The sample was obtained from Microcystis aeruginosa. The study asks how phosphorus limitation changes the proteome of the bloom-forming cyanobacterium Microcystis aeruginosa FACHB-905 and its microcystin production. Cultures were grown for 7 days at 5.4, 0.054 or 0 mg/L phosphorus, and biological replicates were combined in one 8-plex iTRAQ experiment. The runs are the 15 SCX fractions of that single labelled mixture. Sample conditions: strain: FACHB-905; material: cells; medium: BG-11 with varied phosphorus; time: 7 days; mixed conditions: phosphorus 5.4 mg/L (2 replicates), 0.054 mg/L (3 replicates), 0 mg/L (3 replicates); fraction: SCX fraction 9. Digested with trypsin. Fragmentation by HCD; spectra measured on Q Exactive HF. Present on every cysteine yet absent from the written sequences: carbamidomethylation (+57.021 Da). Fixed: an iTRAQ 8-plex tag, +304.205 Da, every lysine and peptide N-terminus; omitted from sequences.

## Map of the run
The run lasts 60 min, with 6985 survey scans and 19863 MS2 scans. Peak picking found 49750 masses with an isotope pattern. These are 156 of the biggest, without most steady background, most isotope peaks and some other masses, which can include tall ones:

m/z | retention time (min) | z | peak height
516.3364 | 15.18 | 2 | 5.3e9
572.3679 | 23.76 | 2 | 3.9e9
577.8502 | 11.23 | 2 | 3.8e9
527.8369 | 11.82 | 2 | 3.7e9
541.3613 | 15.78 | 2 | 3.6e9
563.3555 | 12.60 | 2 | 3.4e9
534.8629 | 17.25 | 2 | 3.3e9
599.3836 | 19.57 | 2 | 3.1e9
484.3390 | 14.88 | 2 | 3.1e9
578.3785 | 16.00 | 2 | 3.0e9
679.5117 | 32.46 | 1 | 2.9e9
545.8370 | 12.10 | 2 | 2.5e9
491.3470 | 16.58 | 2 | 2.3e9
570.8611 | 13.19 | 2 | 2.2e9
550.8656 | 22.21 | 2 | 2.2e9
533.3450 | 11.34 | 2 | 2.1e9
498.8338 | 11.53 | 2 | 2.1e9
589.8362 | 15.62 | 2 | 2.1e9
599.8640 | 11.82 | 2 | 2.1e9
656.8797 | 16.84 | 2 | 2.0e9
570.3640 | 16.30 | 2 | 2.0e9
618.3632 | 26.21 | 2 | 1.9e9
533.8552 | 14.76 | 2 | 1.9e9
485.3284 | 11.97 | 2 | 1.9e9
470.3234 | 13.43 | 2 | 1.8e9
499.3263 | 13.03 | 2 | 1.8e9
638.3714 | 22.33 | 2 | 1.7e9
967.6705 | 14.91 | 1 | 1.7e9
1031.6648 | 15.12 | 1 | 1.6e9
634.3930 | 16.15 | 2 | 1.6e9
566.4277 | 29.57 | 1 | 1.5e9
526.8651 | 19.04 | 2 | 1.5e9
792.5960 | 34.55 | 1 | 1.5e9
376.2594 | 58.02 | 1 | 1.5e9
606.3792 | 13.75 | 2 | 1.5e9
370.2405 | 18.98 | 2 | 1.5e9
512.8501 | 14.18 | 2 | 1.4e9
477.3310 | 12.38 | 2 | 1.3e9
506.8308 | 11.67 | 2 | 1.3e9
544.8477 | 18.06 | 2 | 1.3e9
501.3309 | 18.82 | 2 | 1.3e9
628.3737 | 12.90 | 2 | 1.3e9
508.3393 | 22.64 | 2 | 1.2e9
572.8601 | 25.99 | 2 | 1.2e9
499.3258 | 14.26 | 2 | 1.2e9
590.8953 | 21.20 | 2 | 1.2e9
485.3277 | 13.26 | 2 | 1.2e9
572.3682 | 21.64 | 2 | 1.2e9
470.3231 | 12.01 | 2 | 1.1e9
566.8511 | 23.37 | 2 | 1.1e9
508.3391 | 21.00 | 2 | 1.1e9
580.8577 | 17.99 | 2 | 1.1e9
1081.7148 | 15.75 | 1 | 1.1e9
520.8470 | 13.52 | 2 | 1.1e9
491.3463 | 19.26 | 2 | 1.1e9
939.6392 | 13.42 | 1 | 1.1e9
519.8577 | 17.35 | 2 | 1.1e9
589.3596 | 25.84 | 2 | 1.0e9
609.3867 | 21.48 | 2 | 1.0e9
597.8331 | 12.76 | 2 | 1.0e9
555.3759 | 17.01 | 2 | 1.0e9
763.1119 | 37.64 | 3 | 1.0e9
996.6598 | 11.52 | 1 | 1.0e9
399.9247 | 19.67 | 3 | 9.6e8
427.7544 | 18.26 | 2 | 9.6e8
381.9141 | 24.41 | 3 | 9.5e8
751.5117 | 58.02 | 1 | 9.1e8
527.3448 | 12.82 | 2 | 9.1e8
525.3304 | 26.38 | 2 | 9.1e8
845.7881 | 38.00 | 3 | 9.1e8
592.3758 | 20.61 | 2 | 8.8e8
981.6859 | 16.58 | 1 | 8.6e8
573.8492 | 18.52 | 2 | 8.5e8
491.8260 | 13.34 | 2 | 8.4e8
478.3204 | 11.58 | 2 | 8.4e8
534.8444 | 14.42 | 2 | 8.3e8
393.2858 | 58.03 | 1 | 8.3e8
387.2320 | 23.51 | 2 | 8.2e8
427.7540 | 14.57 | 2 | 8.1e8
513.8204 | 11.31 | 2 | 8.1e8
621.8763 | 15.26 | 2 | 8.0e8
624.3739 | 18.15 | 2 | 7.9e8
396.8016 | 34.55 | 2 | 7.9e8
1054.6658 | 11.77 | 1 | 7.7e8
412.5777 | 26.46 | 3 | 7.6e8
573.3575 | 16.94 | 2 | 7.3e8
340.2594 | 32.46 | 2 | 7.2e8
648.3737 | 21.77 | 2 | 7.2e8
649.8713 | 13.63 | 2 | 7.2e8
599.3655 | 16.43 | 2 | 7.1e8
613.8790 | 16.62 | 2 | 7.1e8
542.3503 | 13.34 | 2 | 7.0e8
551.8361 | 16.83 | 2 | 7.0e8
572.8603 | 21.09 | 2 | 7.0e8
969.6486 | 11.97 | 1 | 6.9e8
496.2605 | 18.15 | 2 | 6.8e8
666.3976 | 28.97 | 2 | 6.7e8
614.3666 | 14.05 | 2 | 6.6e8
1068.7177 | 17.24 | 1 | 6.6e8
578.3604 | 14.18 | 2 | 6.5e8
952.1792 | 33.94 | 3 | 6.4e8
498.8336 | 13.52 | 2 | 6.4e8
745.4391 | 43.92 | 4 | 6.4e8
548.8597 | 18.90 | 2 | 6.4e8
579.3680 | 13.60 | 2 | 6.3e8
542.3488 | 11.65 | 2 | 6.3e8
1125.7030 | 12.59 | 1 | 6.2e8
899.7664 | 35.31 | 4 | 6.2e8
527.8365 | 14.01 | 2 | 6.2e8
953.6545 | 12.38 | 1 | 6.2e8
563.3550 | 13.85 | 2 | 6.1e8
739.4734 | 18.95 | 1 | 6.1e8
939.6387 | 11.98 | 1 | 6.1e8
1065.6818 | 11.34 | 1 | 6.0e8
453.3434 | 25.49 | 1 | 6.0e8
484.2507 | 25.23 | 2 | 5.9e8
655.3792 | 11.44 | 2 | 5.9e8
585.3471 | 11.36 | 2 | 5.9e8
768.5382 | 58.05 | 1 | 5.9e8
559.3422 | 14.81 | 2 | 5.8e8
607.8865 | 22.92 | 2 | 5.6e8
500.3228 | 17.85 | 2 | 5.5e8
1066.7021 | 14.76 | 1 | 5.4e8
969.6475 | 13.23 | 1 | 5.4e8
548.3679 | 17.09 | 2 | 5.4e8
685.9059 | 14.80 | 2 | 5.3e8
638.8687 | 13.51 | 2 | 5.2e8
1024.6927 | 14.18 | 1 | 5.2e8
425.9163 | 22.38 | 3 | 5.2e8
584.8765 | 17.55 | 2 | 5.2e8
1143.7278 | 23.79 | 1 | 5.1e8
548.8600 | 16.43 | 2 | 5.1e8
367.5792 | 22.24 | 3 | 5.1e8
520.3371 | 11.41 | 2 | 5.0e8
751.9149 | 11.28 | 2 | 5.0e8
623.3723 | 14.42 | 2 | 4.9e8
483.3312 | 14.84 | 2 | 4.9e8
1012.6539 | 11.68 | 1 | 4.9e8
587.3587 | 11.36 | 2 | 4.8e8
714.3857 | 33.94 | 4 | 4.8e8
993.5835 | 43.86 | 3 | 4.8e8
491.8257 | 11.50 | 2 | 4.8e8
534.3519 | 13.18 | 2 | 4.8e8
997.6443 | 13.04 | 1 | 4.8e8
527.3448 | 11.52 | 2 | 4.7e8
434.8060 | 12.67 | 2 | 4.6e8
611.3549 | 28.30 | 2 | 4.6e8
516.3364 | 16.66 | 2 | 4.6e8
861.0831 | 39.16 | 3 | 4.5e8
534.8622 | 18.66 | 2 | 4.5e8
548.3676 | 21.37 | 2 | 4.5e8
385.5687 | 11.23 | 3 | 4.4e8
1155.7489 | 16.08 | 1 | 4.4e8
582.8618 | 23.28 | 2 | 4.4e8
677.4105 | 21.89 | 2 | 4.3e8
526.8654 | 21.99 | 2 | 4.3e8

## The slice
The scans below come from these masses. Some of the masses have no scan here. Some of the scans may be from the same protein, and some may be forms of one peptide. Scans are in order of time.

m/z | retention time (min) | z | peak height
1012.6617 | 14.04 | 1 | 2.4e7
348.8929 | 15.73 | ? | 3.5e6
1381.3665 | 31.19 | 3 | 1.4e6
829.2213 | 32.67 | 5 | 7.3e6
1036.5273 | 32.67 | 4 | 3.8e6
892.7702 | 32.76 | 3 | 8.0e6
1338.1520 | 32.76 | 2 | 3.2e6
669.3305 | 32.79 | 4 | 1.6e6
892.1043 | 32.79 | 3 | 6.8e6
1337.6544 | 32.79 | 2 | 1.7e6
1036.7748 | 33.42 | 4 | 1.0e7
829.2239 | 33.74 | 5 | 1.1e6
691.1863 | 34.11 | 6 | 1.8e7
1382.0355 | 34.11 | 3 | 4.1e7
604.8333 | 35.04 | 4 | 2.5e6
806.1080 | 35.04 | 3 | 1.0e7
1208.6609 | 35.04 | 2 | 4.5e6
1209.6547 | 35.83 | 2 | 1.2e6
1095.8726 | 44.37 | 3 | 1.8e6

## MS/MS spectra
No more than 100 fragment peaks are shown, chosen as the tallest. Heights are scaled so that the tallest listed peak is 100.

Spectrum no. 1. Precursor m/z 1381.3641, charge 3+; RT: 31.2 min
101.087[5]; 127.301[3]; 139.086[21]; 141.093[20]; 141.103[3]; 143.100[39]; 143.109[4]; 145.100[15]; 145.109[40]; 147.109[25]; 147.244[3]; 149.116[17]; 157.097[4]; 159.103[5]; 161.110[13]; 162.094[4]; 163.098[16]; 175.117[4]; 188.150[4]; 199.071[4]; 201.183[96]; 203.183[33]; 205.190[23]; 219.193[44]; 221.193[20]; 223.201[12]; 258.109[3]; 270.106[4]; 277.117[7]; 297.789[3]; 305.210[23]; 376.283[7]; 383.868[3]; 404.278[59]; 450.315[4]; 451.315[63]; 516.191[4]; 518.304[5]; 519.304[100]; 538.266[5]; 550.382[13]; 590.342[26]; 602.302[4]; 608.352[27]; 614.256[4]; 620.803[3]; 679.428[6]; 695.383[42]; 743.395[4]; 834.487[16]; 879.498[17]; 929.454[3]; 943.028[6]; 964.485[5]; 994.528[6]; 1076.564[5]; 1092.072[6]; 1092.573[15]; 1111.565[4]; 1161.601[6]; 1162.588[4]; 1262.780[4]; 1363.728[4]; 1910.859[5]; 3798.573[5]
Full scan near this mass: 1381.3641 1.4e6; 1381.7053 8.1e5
Plausible peptides:
  VDASTGEFAGVFESEQPSDTDLGAKDAEEVK via the M+1 peak (85%)
From: Photosystem II extrinsic protein O (psbO, B0JTE4)
Fragment ions:
  451.315 y1
  550.382 y2
  679.428 y3
  879.498 y5
  994.528 y6
  834.487 y10^2+
  1092.072 y15^2+
  404.278 b1
  519.304 b2
  590.342 b3
  964.485 b7
  376.283 a1
  516.191 int. PSDTD
  305.210 whole tag
  1092.573 y15^2+ isotope

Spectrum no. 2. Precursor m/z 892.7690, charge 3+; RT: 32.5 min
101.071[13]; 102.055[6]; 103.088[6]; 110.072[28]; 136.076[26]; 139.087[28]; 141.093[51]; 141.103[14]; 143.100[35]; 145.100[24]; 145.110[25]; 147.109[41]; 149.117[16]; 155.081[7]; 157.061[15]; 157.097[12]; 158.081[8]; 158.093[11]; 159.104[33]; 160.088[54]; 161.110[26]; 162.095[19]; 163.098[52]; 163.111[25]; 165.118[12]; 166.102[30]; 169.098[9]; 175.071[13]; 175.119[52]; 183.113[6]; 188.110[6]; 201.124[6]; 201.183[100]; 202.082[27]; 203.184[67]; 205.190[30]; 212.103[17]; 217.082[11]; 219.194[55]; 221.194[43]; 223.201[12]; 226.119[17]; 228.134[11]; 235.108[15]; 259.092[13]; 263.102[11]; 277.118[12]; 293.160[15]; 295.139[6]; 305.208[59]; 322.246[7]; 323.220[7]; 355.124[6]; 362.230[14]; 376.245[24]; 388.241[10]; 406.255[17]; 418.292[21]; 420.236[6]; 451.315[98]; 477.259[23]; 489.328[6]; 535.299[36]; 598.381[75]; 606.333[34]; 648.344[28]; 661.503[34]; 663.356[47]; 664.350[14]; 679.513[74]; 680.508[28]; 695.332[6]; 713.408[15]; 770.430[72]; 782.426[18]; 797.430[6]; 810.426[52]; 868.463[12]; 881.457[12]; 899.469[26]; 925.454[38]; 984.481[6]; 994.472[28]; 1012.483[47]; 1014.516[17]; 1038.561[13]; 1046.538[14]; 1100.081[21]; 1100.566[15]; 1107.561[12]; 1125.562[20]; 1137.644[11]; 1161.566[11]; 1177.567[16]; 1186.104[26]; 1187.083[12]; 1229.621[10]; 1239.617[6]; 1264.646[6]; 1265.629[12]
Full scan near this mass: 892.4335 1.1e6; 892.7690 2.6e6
Plausible peptides:
  TEAGFN[+0.9840]SINSSTDFEGDFK via the M+1 peak (90%)
From: Photosystem II extrinsic protein O (psbO, B0JTE4)
Fragment ions:
  451.315 y1
  598.381 y2
  713.408 y3
  770.430 y4
  899.469 y5
  1046.538 y6
  1161.566 y7
  406.255 b1
  535.299 b2
  606.333 b3
  663.356 b4
  810.426 b5
  925.454 b6
  1012.483 b7
  1125.562 b8
  1239.617 b9
  881.457 y5-H2O
  994.472 b7-H2O
  1107.561 b8-H2O
  782.426 a5
  984.481 a7
  102.055 Imm-E
  305.208 whole tag

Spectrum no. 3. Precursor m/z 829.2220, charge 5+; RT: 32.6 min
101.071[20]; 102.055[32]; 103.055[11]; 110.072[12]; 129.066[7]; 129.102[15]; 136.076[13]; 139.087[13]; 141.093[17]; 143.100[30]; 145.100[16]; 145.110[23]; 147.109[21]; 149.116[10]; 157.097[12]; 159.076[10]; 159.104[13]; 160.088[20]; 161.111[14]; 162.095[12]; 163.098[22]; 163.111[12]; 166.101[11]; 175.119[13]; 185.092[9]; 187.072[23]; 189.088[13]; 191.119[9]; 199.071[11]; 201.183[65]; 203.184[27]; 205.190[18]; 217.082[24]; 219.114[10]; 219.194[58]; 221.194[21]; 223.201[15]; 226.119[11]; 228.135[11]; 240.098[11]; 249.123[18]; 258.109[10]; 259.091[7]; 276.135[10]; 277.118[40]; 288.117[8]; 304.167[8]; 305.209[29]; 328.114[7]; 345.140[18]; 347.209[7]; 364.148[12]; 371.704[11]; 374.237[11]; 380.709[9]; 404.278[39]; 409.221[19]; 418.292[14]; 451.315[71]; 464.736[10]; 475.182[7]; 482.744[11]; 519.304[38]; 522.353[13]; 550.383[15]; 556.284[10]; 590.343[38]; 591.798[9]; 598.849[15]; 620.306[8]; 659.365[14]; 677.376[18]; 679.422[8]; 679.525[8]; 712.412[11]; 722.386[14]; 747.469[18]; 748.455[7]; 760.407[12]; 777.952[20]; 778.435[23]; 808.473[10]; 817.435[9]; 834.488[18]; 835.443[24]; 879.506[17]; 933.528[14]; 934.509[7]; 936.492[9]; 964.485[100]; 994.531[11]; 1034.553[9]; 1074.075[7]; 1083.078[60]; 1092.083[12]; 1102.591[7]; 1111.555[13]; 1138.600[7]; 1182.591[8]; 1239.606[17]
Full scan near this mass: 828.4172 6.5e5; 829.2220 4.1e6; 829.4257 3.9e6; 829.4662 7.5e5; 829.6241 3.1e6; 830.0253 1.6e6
Plausible peptides:
  VDASTGEFAGVFESEQPSDTDLGAKDAEEVK via the M+1 peak (95%)
From: Photosystem II extrinsic protein O (psbO, B0JTE4)
Fragment ions:
  451.315 y1
  550.383 y2
  679.422 y3
  808.473 y4
  879.506 y5
  994.531 y6
  777.952 y9^2+
  834.488 y10^2+
  1092.083 y15^2+
  404.278 b1
  519.304 b2
  590.343 b3
  677.376 b4
  835.443 b6
  964.485 b7
  1111.555 b8
  1182.591 b9
  1239.606 b10
  933.528 y12-H2O^2+
  1034.553 y14-H2O^2+
  1083.078 y15-H2O^2+
  659.365 b4-H2O
  760.407 b5-H2O
  817.435 b6-H2O
  936.492 a7
  228.135 int. AGV
  276.135 int. FAG
  288.117 int. TGE
  304.167 int. GVF
  345.140 int. SEQ
  364.148 int. FES
  101.071 Imm-Q
  102.055 Imm-E

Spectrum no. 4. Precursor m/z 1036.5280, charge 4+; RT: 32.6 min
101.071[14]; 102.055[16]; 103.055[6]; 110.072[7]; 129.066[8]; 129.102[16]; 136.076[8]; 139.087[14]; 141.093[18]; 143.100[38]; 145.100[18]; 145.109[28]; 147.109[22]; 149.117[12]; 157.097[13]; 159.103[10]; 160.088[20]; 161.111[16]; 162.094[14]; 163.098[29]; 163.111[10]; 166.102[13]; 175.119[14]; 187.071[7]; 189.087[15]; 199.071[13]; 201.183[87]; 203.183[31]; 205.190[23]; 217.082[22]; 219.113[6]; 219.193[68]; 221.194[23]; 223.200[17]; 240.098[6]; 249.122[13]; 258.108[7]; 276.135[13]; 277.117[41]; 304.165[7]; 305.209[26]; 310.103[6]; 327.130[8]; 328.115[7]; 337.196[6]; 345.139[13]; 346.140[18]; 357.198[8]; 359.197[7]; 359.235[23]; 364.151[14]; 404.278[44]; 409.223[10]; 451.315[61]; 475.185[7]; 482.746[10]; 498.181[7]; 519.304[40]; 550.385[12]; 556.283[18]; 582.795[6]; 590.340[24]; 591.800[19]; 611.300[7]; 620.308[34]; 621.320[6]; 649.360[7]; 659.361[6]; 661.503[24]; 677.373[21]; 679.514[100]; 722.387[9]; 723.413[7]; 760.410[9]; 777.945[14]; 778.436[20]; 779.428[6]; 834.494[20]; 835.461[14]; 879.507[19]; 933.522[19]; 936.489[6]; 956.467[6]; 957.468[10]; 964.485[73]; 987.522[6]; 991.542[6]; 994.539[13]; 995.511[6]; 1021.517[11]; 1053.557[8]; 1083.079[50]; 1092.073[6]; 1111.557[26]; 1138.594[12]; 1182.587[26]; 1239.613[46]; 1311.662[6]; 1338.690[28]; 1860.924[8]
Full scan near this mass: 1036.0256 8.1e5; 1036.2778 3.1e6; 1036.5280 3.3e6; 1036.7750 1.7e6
Plausible peptides:
  VDASTGEFAGVFESEQPSDTDLGAKDAEEVK via the M+2 peak (95%)
From: Photosystem II extrinsic protein O (psbO, B0JTE4)
Fragment ions:
  451.315 y1
  550.385 y2
  879.507 y5
  994.539 y6
  777.945 y9^2+
  834.494 y10^2+
  1092.073 y15^2+
  404.278 b1
  519.304 b2
  590.340 b3
  677.373 b4
  778.436 b5
  835.461 b6
  964.485 b7
  1111.557 b8
  1182.587 b9
  1239.613 b10
  1338.690 b11
  933.522 y12-H2O^2+
  991.542 y13-NH3^2+
  1083.079 y15-H2O^2+
  1860.924 y30-NH3^2+
  659.361 b4-H2O
  760.410 b5-H2O
  936.489 a7
  276.135 int. FAG
  304.165 int. GVF
  327.130 int. SEQ-H2O
  345.139 int. SEQ
  346.140 int. FES-H2O
  364.151 int. FES
  101.071 Imm-Q
  102.055 Imm-E
  305.209 whole tag

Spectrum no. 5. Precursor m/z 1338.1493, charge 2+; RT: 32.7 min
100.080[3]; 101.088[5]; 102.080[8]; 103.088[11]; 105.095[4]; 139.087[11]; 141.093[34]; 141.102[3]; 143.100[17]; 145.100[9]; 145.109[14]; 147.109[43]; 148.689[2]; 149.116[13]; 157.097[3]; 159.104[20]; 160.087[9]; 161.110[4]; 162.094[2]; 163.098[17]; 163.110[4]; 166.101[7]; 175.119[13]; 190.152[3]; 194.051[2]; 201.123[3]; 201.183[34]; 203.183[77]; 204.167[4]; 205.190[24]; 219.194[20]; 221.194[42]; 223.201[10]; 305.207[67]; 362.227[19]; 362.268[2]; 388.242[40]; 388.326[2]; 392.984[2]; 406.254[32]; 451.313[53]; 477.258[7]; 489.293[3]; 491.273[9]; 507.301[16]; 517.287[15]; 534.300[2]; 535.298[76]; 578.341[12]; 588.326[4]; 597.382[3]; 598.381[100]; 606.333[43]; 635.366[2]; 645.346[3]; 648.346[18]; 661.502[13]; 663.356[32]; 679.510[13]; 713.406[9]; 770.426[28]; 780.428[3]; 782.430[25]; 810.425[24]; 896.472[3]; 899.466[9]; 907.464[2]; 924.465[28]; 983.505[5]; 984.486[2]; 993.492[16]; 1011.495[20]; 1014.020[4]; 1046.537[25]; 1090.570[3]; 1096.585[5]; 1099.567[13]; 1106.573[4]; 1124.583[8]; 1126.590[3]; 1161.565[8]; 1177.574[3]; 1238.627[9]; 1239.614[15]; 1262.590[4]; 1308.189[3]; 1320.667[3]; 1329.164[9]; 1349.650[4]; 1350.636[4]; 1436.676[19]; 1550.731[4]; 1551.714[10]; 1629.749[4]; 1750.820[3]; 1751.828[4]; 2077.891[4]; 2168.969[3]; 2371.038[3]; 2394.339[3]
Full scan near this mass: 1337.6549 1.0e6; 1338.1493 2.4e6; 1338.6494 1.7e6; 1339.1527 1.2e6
Plausible peptides:
  TEAGFNSIN[+0.9840]SSTDFEGDFK (99%)
From: Photosystem II extrinsic protein O (psbO, B0JTE4)
Fragment ions:
  451.313 y1
  598.381 y2
  713.406 y3
  770.426 y4
  899.466 y5
  1046.537 y6
  1161.565 y7
  1349.650 y9
  1436.676 y10
  1551.714 y11
  1751.828 y13
  406.254 b1
  535.298 b2
  606.333 b3
  663.356 b4
  810.425 b5
  924.465 b6
  1011.495 b7
  1124.583 b8
  1239.614 b9
  1629.749 b13
  2077.891 b17
  517.287 b2-H2O
  588.326 b3-H2O
  645.346 b4-H2O
  993.492 b7-H2O
  1106.573 b8-H2O
  507.301 a2
  578.341 a3
  782.430 a5
  896.472 a6
  983.505 a7
  1096.585 a8
  201.123 int. SI

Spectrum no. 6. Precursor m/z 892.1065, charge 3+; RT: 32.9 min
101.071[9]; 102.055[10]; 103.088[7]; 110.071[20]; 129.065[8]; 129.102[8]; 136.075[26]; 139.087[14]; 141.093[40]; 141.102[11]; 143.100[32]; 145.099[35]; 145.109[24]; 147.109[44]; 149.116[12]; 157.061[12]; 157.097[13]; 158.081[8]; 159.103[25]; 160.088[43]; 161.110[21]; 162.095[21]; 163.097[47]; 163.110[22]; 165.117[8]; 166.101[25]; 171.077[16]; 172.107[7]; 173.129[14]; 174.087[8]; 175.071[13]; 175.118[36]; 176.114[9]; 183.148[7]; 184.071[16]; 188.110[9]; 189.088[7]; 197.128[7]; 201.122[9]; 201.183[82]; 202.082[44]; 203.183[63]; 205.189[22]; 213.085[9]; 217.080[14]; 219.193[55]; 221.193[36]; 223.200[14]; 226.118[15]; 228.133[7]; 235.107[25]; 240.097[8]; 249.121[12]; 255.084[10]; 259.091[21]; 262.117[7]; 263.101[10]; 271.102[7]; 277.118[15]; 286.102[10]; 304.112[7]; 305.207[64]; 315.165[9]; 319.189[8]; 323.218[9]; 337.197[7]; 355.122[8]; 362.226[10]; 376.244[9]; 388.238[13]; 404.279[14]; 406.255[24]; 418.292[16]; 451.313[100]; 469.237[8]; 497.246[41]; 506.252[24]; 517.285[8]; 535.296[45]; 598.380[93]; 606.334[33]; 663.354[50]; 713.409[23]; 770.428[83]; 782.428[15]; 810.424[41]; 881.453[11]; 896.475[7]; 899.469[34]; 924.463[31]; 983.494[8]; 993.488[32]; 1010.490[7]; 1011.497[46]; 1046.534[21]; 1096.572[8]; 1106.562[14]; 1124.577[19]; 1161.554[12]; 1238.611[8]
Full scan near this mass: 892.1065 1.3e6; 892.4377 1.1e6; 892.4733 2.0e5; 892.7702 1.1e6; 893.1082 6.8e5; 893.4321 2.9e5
Against scan 5, this peptide measures about 0.99 Da lighter. The peaks in common include that scan's b8, y1, y2, y3, y4, y5, y6 and y7. Shifted by that mass: scan 5's b9 to 1238.611.
Plausible peptides:
  TEAGFNSINSSTDFEGDFK (99%)
From: Photosystem II extrinsic protein O (psbO, B0JTE4)
Fragment ions:
  451.313 y1
  598.380 y2
  713.409 y3
  770.428 y4
  899.469 y5
  1046.534 y6
  1161.554 y7
  406.255 b1
  535.296 b2
  606.334 b3
  663.354 b4
  810.424 b5
  924.463 b6
  1011.497 b7
  1124.577 b8
  1238.611 b9
  881.453 y5-H2O
  517.285 b2-H2O
  993.488 b7-H2O
  1106.562 b8-H2O
  782.428 a5
  983.494 a7
  286.102 int. STD-H2O
  304.112 int. STD
  315.165 int. NSI
  102.055 Imm-E
  305.207 whole tag

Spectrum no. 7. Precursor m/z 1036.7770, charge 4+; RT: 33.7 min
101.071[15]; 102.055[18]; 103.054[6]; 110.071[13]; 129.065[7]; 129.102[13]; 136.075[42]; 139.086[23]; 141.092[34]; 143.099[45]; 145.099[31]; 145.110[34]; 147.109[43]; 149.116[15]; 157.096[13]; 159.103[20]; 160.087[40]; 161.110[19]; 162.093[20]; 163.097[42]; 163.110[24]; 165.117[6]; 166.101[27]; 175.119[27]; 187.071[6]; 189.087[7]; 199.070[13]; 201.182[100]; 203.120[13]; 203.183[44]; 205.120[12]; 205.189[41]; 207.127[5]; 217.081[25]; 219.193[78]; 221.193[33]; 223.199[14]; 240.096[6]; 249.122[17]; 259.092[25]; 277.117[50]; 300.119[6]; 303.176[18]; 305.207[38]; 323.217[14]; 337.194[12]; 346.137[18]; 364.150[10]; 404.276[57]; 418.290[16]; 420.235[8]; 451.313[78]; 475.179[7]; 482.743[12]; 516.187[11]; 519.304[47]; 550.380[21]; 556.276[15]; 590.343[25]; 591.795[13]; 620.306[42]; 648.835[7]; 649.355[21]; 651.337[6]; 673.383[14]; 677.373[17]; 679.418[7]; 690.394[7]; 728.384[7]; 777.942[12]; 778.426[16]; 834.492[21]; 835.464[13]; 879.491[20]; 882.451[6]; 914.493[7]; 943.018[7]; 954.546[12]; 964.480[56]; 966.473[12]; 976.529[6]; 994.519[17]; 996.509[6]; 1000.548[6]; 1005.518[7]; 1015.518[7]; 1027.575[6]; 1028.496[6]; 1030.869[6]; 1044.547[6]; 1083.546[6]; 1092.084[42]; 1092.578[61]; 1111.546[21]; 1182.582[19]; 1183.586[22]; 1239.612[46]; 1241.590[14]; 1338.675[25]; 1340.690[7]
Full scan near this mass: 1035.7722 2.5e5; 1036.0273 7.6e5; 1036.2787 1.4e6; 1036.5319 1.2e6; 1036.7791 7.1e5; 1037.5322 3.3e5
Plausible peptides:
  VDASTGEFAGVFESEQPSDTDLGAKDAEEVK via the M+3 peak (95%)
From: Photosystem II extrinsic protein O (psbO, B0JTE4)
Fragment ions:
  451.313 y1
  550.380 y2
  679.418 y3
  879.491 y5
  994.519 y6
  777.942 y9^2+
  834.492 y10^2+
  1092.084 y15^2+
  728.384 y15^3+
  404.276 b1
  519.304 b2
  590.343 b3
  677.373 b4
  778.426 b5
  964.480 b7
  1111.546 b8
  1182.582 b9
  1239.612 b10
  1338.675 b11
  976.529 y6-H2O
  1083.546 y15-NH3^2+
  300.119 int. PSD
  516.187 int. PSDTD
  101.071 Imm-Q
  102.055 Imm-E
  305.207 whole tag
  1092.578 y15^2+ isotope
  1183.586 b9 isotope

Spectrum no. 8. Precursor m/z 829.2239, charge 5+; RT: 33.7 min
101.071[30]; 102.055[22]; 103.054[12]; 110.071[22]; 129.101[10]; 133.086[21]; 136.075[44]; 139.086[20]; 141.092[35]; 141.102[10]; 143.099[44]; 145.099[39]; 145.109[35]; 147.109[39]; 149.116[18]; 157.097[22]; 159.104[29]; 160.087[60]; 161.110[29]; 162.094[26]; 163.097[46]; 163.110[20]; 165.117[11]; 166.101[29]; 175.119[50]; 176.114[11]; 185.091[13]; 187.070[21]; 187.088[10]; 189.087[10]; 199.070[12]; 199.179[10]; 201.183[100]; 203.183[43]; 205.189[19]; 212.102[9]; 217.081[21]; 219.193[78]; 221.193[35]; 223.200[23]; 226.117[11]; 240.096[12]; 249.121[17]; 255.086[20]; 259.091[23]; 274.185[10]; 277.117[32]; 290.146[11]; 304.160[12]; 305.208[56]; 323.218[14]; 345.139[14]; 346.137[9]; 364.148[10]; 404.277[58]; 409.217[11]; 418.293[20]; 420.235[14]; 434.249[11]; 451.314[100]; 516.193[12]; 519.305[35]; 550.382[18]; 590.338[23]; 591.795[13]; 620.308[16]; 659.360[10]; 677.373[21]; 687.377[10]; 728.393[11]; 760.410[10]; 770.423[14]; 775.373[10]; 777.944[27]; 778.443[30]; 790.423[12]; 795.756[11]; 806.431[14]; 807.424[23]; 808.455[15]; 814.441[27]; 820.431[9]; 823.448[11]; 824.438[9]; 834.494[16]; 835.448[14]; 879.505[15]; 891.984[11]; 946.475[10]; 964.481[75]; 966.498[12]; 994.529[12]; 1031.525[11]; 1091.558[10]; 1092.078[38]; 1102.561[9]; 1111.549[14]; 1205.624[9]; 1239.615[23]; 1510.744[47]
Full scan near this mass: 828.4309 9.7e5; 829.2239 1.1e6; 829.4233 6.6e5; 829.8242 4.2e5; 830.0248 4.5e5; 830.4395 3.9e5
Plausible peptides:
  VDASTGEFAGVFESEQPSDTDLGAKDAEEVK via the M+1 peak (95%)
From: Photosystem II extrinsic protein O (psbO, B0JTE4)
Fragment ions:
  451.314 y1
  550.382 y2
  808.455 y4
  879.505 y5
  994.529 y6
  777.944 y9^2+
  834.494 y10^2+
  1092.078 y15^2+
  728.393 y15^3+
  404.277 b1
  519.305 b2
  590.338 b3
  677.373 b4
  835.448 b6
  964.481 b7
  1111.549 b8
  1239.615 b10
  659.360 b4-H2O
  760.410 b5-H2O
  946.475 b7-H2O
  345.139 int. SEQ
  346.137 int. FES-H2O
  364.148 int. FES
  516.193 int. PSDTD
  101.071 Imm-Q
  102.055 Imm-E
  305.208 whole tag
  778.443 y9^2+ isotope

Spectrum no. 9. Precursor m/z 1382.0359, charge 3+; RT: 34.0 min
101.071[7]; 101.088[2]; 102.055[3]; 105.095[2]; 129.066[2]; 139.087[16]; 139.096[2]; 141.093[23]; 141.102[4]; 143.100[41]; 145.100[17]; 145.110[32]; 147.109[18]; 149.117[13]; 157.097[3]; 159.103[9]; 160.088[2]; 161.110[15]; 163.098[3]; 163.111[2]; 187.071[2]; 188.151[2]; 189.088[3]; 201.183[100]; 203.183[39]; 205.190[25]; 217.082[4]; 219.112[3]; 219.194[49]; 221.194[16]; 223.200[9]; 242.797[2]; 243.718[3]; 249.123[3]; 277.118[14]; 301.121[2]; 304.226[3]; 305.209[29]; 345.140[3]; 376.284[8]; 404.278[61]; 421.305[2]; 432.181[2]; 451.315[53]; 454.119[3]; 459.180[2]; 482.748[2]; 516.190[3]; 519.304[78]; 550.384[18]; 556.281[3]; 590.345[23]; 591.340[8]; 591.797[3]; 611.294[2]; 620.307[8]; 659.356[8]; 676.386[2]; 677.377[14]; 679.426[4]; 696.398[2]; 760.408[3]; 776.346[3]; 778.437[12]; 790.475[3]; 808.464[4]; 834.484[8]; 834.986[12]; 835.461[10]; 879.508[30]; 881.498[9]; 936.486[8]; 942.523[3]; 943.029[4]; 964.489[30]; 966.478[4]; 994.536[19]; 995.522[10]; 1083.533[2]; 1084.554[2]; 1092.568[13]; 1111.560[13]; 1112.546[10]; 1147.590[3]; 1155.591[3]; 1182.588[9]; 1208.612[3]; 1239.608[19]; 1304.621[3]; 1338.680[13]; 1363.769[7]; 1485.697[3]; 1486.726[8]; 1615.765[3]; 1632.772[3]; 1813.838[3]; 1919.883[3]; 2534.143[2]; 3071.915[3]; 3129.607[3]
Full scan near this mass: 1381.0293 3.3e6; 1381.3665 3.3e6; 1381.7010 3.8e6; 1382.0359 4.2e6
Plausible peptides:
  VDASTGEFAGVFESEQPSDTDLGAKDAEEVK via the M+3 peak (95%)
From: Photosystem II extrinsic protein O (psbO, B0JTE4)
Fragment ions:
  451.315 y1
  550.384 y2
  679.426 y3
  808.464 y4
  879.508 y5
  994.536 y6
  834.484 y10^2+
  942.523 y12^2+
  404.278 b1
  519.304 b2
  590.345 b3
  677.377 b4
  778.437 b5
  835.461 b6
  964.489 b7
  1111.560 b8
  1182.588 b9
  1239.608 b10
  1338.680 b11
  790.475 y4-H2O
  1147.590 y16-NH3^2+
  659.356 b4-H2O
  760.408 b5-H2O
  376.284 a1
  936.486 a7
  345.140 int. SEQ
  516.190 int. PSDTD
  676.386 int. GAKD
  101.071 Imm-Q
  102.055 Imm-E
  305.209 whole tag
  834.986 y10^2+ isotope
  943.029 y12^2+ isotope

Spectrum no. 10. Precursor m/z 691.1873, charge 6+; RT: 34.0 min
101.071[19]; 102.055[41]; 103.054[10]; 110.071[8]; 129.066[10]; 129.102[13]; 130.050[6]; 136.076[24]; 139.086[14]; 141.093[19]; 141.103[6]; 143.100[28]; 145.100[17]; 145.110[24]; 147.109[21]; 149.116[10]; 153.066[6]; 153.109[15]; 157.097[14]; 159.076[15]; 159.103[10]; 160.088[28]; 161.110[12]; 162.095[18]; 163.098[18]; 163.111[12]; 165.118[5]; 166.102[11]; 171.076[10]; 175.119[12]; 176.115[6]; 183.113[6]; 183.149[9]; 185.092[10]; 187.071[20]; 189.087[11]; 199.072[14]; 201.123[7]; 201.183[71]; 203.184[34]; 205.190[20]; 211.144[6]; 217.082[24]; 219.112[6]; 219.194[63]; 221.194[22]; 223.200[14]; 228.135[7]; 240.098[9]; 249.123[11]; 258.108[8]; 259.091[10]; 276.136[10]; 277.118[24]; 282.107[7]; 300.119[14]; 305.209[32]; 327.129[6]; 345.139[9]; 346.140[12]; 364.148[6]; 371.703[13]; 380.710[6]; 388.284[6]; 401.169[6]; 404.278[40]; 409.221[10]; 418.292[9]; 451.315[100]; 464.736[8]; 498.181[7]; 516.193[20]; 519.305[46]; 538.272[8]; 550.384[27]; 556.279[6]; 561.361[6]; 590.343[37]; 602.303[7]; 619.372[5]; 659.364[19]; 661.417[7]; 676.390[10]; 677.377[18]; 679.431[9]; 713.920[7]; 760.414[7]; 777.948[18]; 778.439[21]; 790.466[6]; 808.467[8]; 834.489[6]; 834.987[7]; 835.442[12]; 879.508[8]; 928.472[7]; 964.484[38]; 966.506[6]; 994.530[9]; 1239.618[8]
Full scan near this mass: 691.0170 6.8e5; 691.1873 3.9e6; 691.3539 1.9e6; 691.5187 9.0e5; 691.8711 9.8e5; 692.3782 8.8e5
Plausible peptides:
  VDASTGEFAGVFESEQPSDTDLGAKDAEEVK via the M+1 peak (95%)
From: Photosystem II extrinsic protein O (psbO, B0JTE4)
Fragment ions:
  451.315 y1
  550.384 y2
  679.431 y3
  808.467 y4
  879.508 y5
  994.530 y6
  713.920 y7^2+
  777.948 y9^2+
  834.489 y10^2+
  404.278 b1
  519.305 b2
  590.343 b3
  677.377 b4
  835.442 b6
  964.484 b7
  1239.618 b10
  661.417 y3-H2O
  659.364 b4-H2O
  760.414 b5-H2O
  228.135 int. AGV
  276.136 int. FAG
  282.107 int. PSD-H2O
  300.119 int. PSD
  327.129 int. SEQ-H2O
  345.139 int. SEQ
  346.140 int. FES-H2O
  364.148 int. FES
  516.193 int. PSDTD
  561.361 int. GAK
  619.372 int. AKD
  676.390 int. GAKD
  101.071 Imm-Q
  102.055 Imm-E
  305.209 whole tag
  834.987 y10^2+ isotope

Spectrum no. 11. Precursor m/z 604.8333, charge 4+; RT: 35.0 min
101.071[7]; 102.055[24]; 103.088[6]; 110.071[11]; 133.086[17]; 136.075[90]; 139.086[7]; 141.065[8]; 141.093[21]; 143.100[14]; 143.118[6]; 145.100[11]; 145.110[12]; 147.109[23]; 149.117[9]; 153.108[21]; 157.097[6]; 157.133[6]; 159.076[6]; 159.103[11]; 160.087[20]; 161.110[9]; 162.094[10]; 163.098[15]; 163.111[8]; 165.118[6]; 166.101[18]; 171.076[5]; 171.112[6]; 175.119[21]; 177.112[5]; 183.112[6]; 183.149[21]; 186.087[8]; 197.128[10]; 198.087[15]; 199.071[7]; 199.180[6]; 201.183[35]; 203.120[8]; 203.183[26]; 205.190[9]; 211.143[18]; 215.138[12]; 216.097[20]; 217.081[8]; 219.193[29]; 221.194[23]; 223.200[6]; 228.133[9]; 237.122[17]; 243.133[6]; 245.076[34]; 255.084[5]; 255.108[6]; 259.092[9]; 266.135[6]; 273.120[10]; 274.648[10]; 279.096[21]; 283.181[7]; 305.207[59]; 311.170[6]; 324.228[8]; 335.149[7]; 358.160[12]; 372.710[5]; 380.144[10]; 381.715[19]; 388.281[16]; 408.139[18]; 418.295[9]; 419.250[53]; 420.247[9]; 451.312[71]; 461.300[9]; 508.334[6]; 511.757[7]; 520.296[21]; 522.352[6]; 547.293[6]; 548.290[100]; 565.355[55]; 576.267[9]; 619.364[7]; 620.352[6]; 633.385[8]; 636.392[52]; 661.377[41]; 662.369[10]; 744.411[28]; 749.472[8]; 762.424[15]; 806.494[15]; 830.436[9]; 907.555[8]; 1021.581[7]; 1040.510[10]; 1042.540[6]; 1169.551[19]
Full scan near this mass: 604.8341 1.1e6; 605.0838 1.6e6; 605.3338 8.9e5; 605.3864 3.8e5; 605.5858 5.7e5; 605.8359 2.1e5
Plausible peptides:
  NELTYDEILNTGLANK (99%)
From: Photosystem II extrinsic protein O (psbO, B0JTE4)
Fragment ions:
  451.312 y1
  565.355 y2
  283.181 y2^2+
  636.392 y3
  749.472 y4
  806.494 y5
  1021.581 y7
  419.250 b1
  548.290 b2
  661.377 b3
  762.424 b4
  1040.510 b6
  1169.551 b7
  619.364 y3-NH3
  744.411 b4-H2O
  520.296 a2
  633.385 a3
  380.144 int. TYD
  102.055 Imm-E
  136.075 Imm-Y
  305.207 whole tag

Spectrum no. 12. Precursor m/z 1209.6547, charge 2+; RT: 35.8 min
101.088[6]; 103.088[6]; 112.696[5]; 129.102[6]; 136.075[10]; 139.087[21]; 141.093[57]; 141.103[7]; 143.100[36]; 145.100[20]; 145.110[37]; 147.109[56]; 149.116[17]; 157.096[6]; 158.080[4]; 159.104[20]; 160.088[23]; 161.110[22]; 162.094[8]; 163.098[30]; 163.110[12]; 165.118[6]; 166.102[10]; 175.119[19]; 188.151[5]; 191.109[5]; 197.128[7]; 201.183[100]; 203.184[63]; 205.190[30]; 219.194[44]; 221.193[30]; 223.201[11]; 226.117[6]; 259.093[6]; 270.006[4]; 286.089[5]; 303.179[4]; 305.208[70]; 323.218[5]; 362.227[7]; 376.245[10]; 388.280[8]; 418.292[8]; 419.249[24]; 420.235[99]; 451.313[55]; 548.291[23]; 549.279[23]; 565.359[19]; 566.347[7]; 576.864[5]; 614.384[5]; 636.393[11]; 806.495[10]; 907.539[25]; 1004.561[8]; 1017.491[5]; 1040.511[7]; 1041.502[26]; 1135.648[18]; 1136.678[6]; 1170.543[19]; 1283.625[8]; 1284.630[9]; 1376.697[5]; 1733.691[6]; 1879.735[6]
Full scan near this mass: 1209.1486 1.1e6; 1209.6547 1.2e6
Plausible peptides:
  N[+0.9840]ELTYDEILNTGLANK via the M+1 peak (45%)
  N[+0.9840]ELTYDEILN[+0.9840]TGLANK (45%)
From: Photosystem II extrinsic protein O (psbO, B0JTE4)
Fragment ions (top candidate):
  451.313 y1
  565.359 y2
  636.393 y3
  806.495 y5
  907.539 y6
  420.235 b1
  549.279 b2
  1041.502 b6
  1170.543 b7
  1283.625 b8
  1004.561 y7-NH3
  136.075 Imm-Y
  305.208 whole tag
  1284.630 b8 isotope

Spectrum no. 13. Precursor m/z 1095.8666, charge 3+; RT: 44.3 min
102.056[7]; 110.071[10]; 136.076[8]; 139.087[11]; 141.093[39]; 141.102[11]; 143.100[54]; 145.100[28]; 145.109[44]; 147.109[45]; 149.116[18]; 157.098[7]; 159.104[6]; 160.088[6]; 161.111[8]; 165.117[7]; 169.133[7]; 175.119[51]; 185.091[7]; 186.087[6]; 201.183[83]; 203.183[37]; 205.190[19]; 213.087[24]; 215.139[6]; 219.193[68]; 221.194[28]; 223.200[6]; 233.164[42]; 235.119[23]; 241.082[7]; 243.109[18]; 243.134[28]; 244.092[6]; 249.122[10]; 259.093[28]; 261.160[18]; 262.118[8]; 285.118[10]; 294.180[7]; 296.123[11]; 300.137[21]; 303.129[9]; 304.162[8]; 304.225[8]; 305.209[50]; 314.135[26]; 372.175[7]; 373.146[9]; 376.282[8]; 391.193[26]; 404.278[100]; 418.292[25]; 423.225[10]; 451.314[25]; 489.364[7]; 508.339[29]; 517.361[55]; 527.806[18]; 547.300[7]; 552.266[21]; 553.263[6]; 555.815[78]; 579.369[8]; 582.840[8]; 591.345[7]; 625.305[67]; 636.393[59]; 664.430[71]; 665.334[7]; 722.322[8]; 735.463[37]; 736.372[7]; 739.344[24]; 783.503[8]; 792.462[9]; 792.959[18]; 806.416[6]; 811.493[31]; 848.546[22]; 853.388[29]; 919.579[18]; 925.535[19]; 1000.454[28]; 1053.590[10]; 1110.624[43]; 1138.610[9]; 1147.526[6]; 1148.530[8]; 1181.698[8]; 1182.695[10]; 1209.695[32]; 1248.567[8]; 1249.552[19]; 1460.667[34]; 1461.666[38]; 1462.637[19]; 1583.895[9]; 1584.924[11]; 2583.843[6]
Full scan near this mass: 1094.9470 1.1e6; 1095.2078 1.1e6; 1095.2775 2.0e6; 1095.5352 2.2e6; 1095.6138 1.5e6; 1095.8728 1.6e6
Plausible peptides:
  VLFFNQ[+0.9840]GVIEEAGDPDTFFNNPHSER via the M+1 peak (80%)
  VLFFN[+0.9840]QGVIEEAGDPDTFFNNPHSER via the M+1 peak (5%)
From: Amino-acid ABC-transporter ATP-binding protein (MAE_26840, B0JIK8)
Fragment ions (top candidate):
  175.119 y1
  304.162 y2
  391.193 y3
  625.305 y5
  739.344 y6
  853.388 y7
  1000.454 y8
  1147.526 y9
  1248.567 y10
  1460.667 y12
  404.278 b1
  517.361 b2
  664.430 b3
  811.493 b4
  925.535 b5
  722.322 y6-NH3
  376.282 a1
  489.364 a2
  783.503 a4
  244.092 int. AGD
  296.123 int. PDT-H2O
  314.135 int. PDT
  372.175 int. IEE
  102.056 Imm-E
  110.071 Imm-H
  305.209 whole tag
  1148.530 y9 isotope
  1461.666 y12 isotope

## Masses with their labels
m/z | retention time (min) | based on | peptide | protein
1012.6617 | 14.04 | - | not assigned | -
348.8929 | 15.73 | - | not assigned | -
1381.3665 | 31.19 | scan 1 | VDASTGEFAGVFESEQPSDTDLGAKDAEEVK via the M+1 peak | psbO
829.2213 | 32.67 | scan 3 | VDASTGEFAGVFESEQPSDTDLGAKDAEEVK via the M+1 peak | psbO
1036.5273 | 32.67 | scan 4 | VDASTGEFAGVFESEQPSDTDLGAKDAEEVK via the M+2 peak | psbO
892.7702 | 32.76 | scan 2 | TEAGFN[+0.9840]SINSSTDFEGDFK via the M+1 peak | psbO
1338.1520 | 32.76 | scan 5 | TEAGFNSIN[+0.9840]SSTDFEGDFK | psbO
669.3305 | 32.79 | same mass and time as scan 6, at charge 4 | TEAGFNSINSSTDFEGDFK | psbO
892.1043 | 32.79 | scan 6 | TEAGFNSINSSTDFEGDFK | psbO
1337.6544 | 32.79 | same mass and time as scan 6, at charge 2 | TEAGFNSINSSTDFEGDFK | psbO
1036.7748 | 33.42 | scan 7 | VDASTGEFAGVFESEQPSDTDLGAKDAEEVK via the M+3 peak | psbO
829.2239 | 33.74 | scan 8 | VDASTGEFAGVFESEQPSDTDLGAKDAEEVK via the M+1 peak | psbO
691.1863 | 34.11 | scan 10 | VDASTGEFAGVFESEQPSDTDLGAKDAEEVK via the M+1 peak | psbO
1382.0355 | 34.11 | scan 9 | VDASTGEFAGVFESEQPSDTDLGAKDAEEVK via the M+3 peak | psbO
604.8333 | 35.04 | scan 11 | NELTYDEILNTGLANK | psbO
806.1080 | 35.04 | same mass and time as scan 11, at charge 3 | NELTYDEILNTGLANK | psbO
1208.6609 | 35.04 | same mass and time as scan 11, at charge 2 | NELTYDEILNTGLANK | psbO
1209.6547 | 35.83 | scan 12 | N[+0.9840]ELTYDEILNTGLANK via the M+1 peak (uncertain) | psbO
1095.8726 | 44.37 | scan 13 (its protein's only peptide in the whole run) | VLFFNQ[+0.9840]GVIEEAGDPDTFFNNPHSER via the M+1 peak (uncertain) | Amino-acid ABC-transporter ATP-binding protein (B0JIK8) (rests on one peptide)

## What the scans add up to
- Scans 1, 2, 3, 4, 5, 6, 7, 8, 9, 10, 11 and 12: 3 peptides of Photosystem II extrinsic protein O (psbO, B0JTE4). These scans cover residues 32-47, 158-176 and 234-264 of its 277 residues.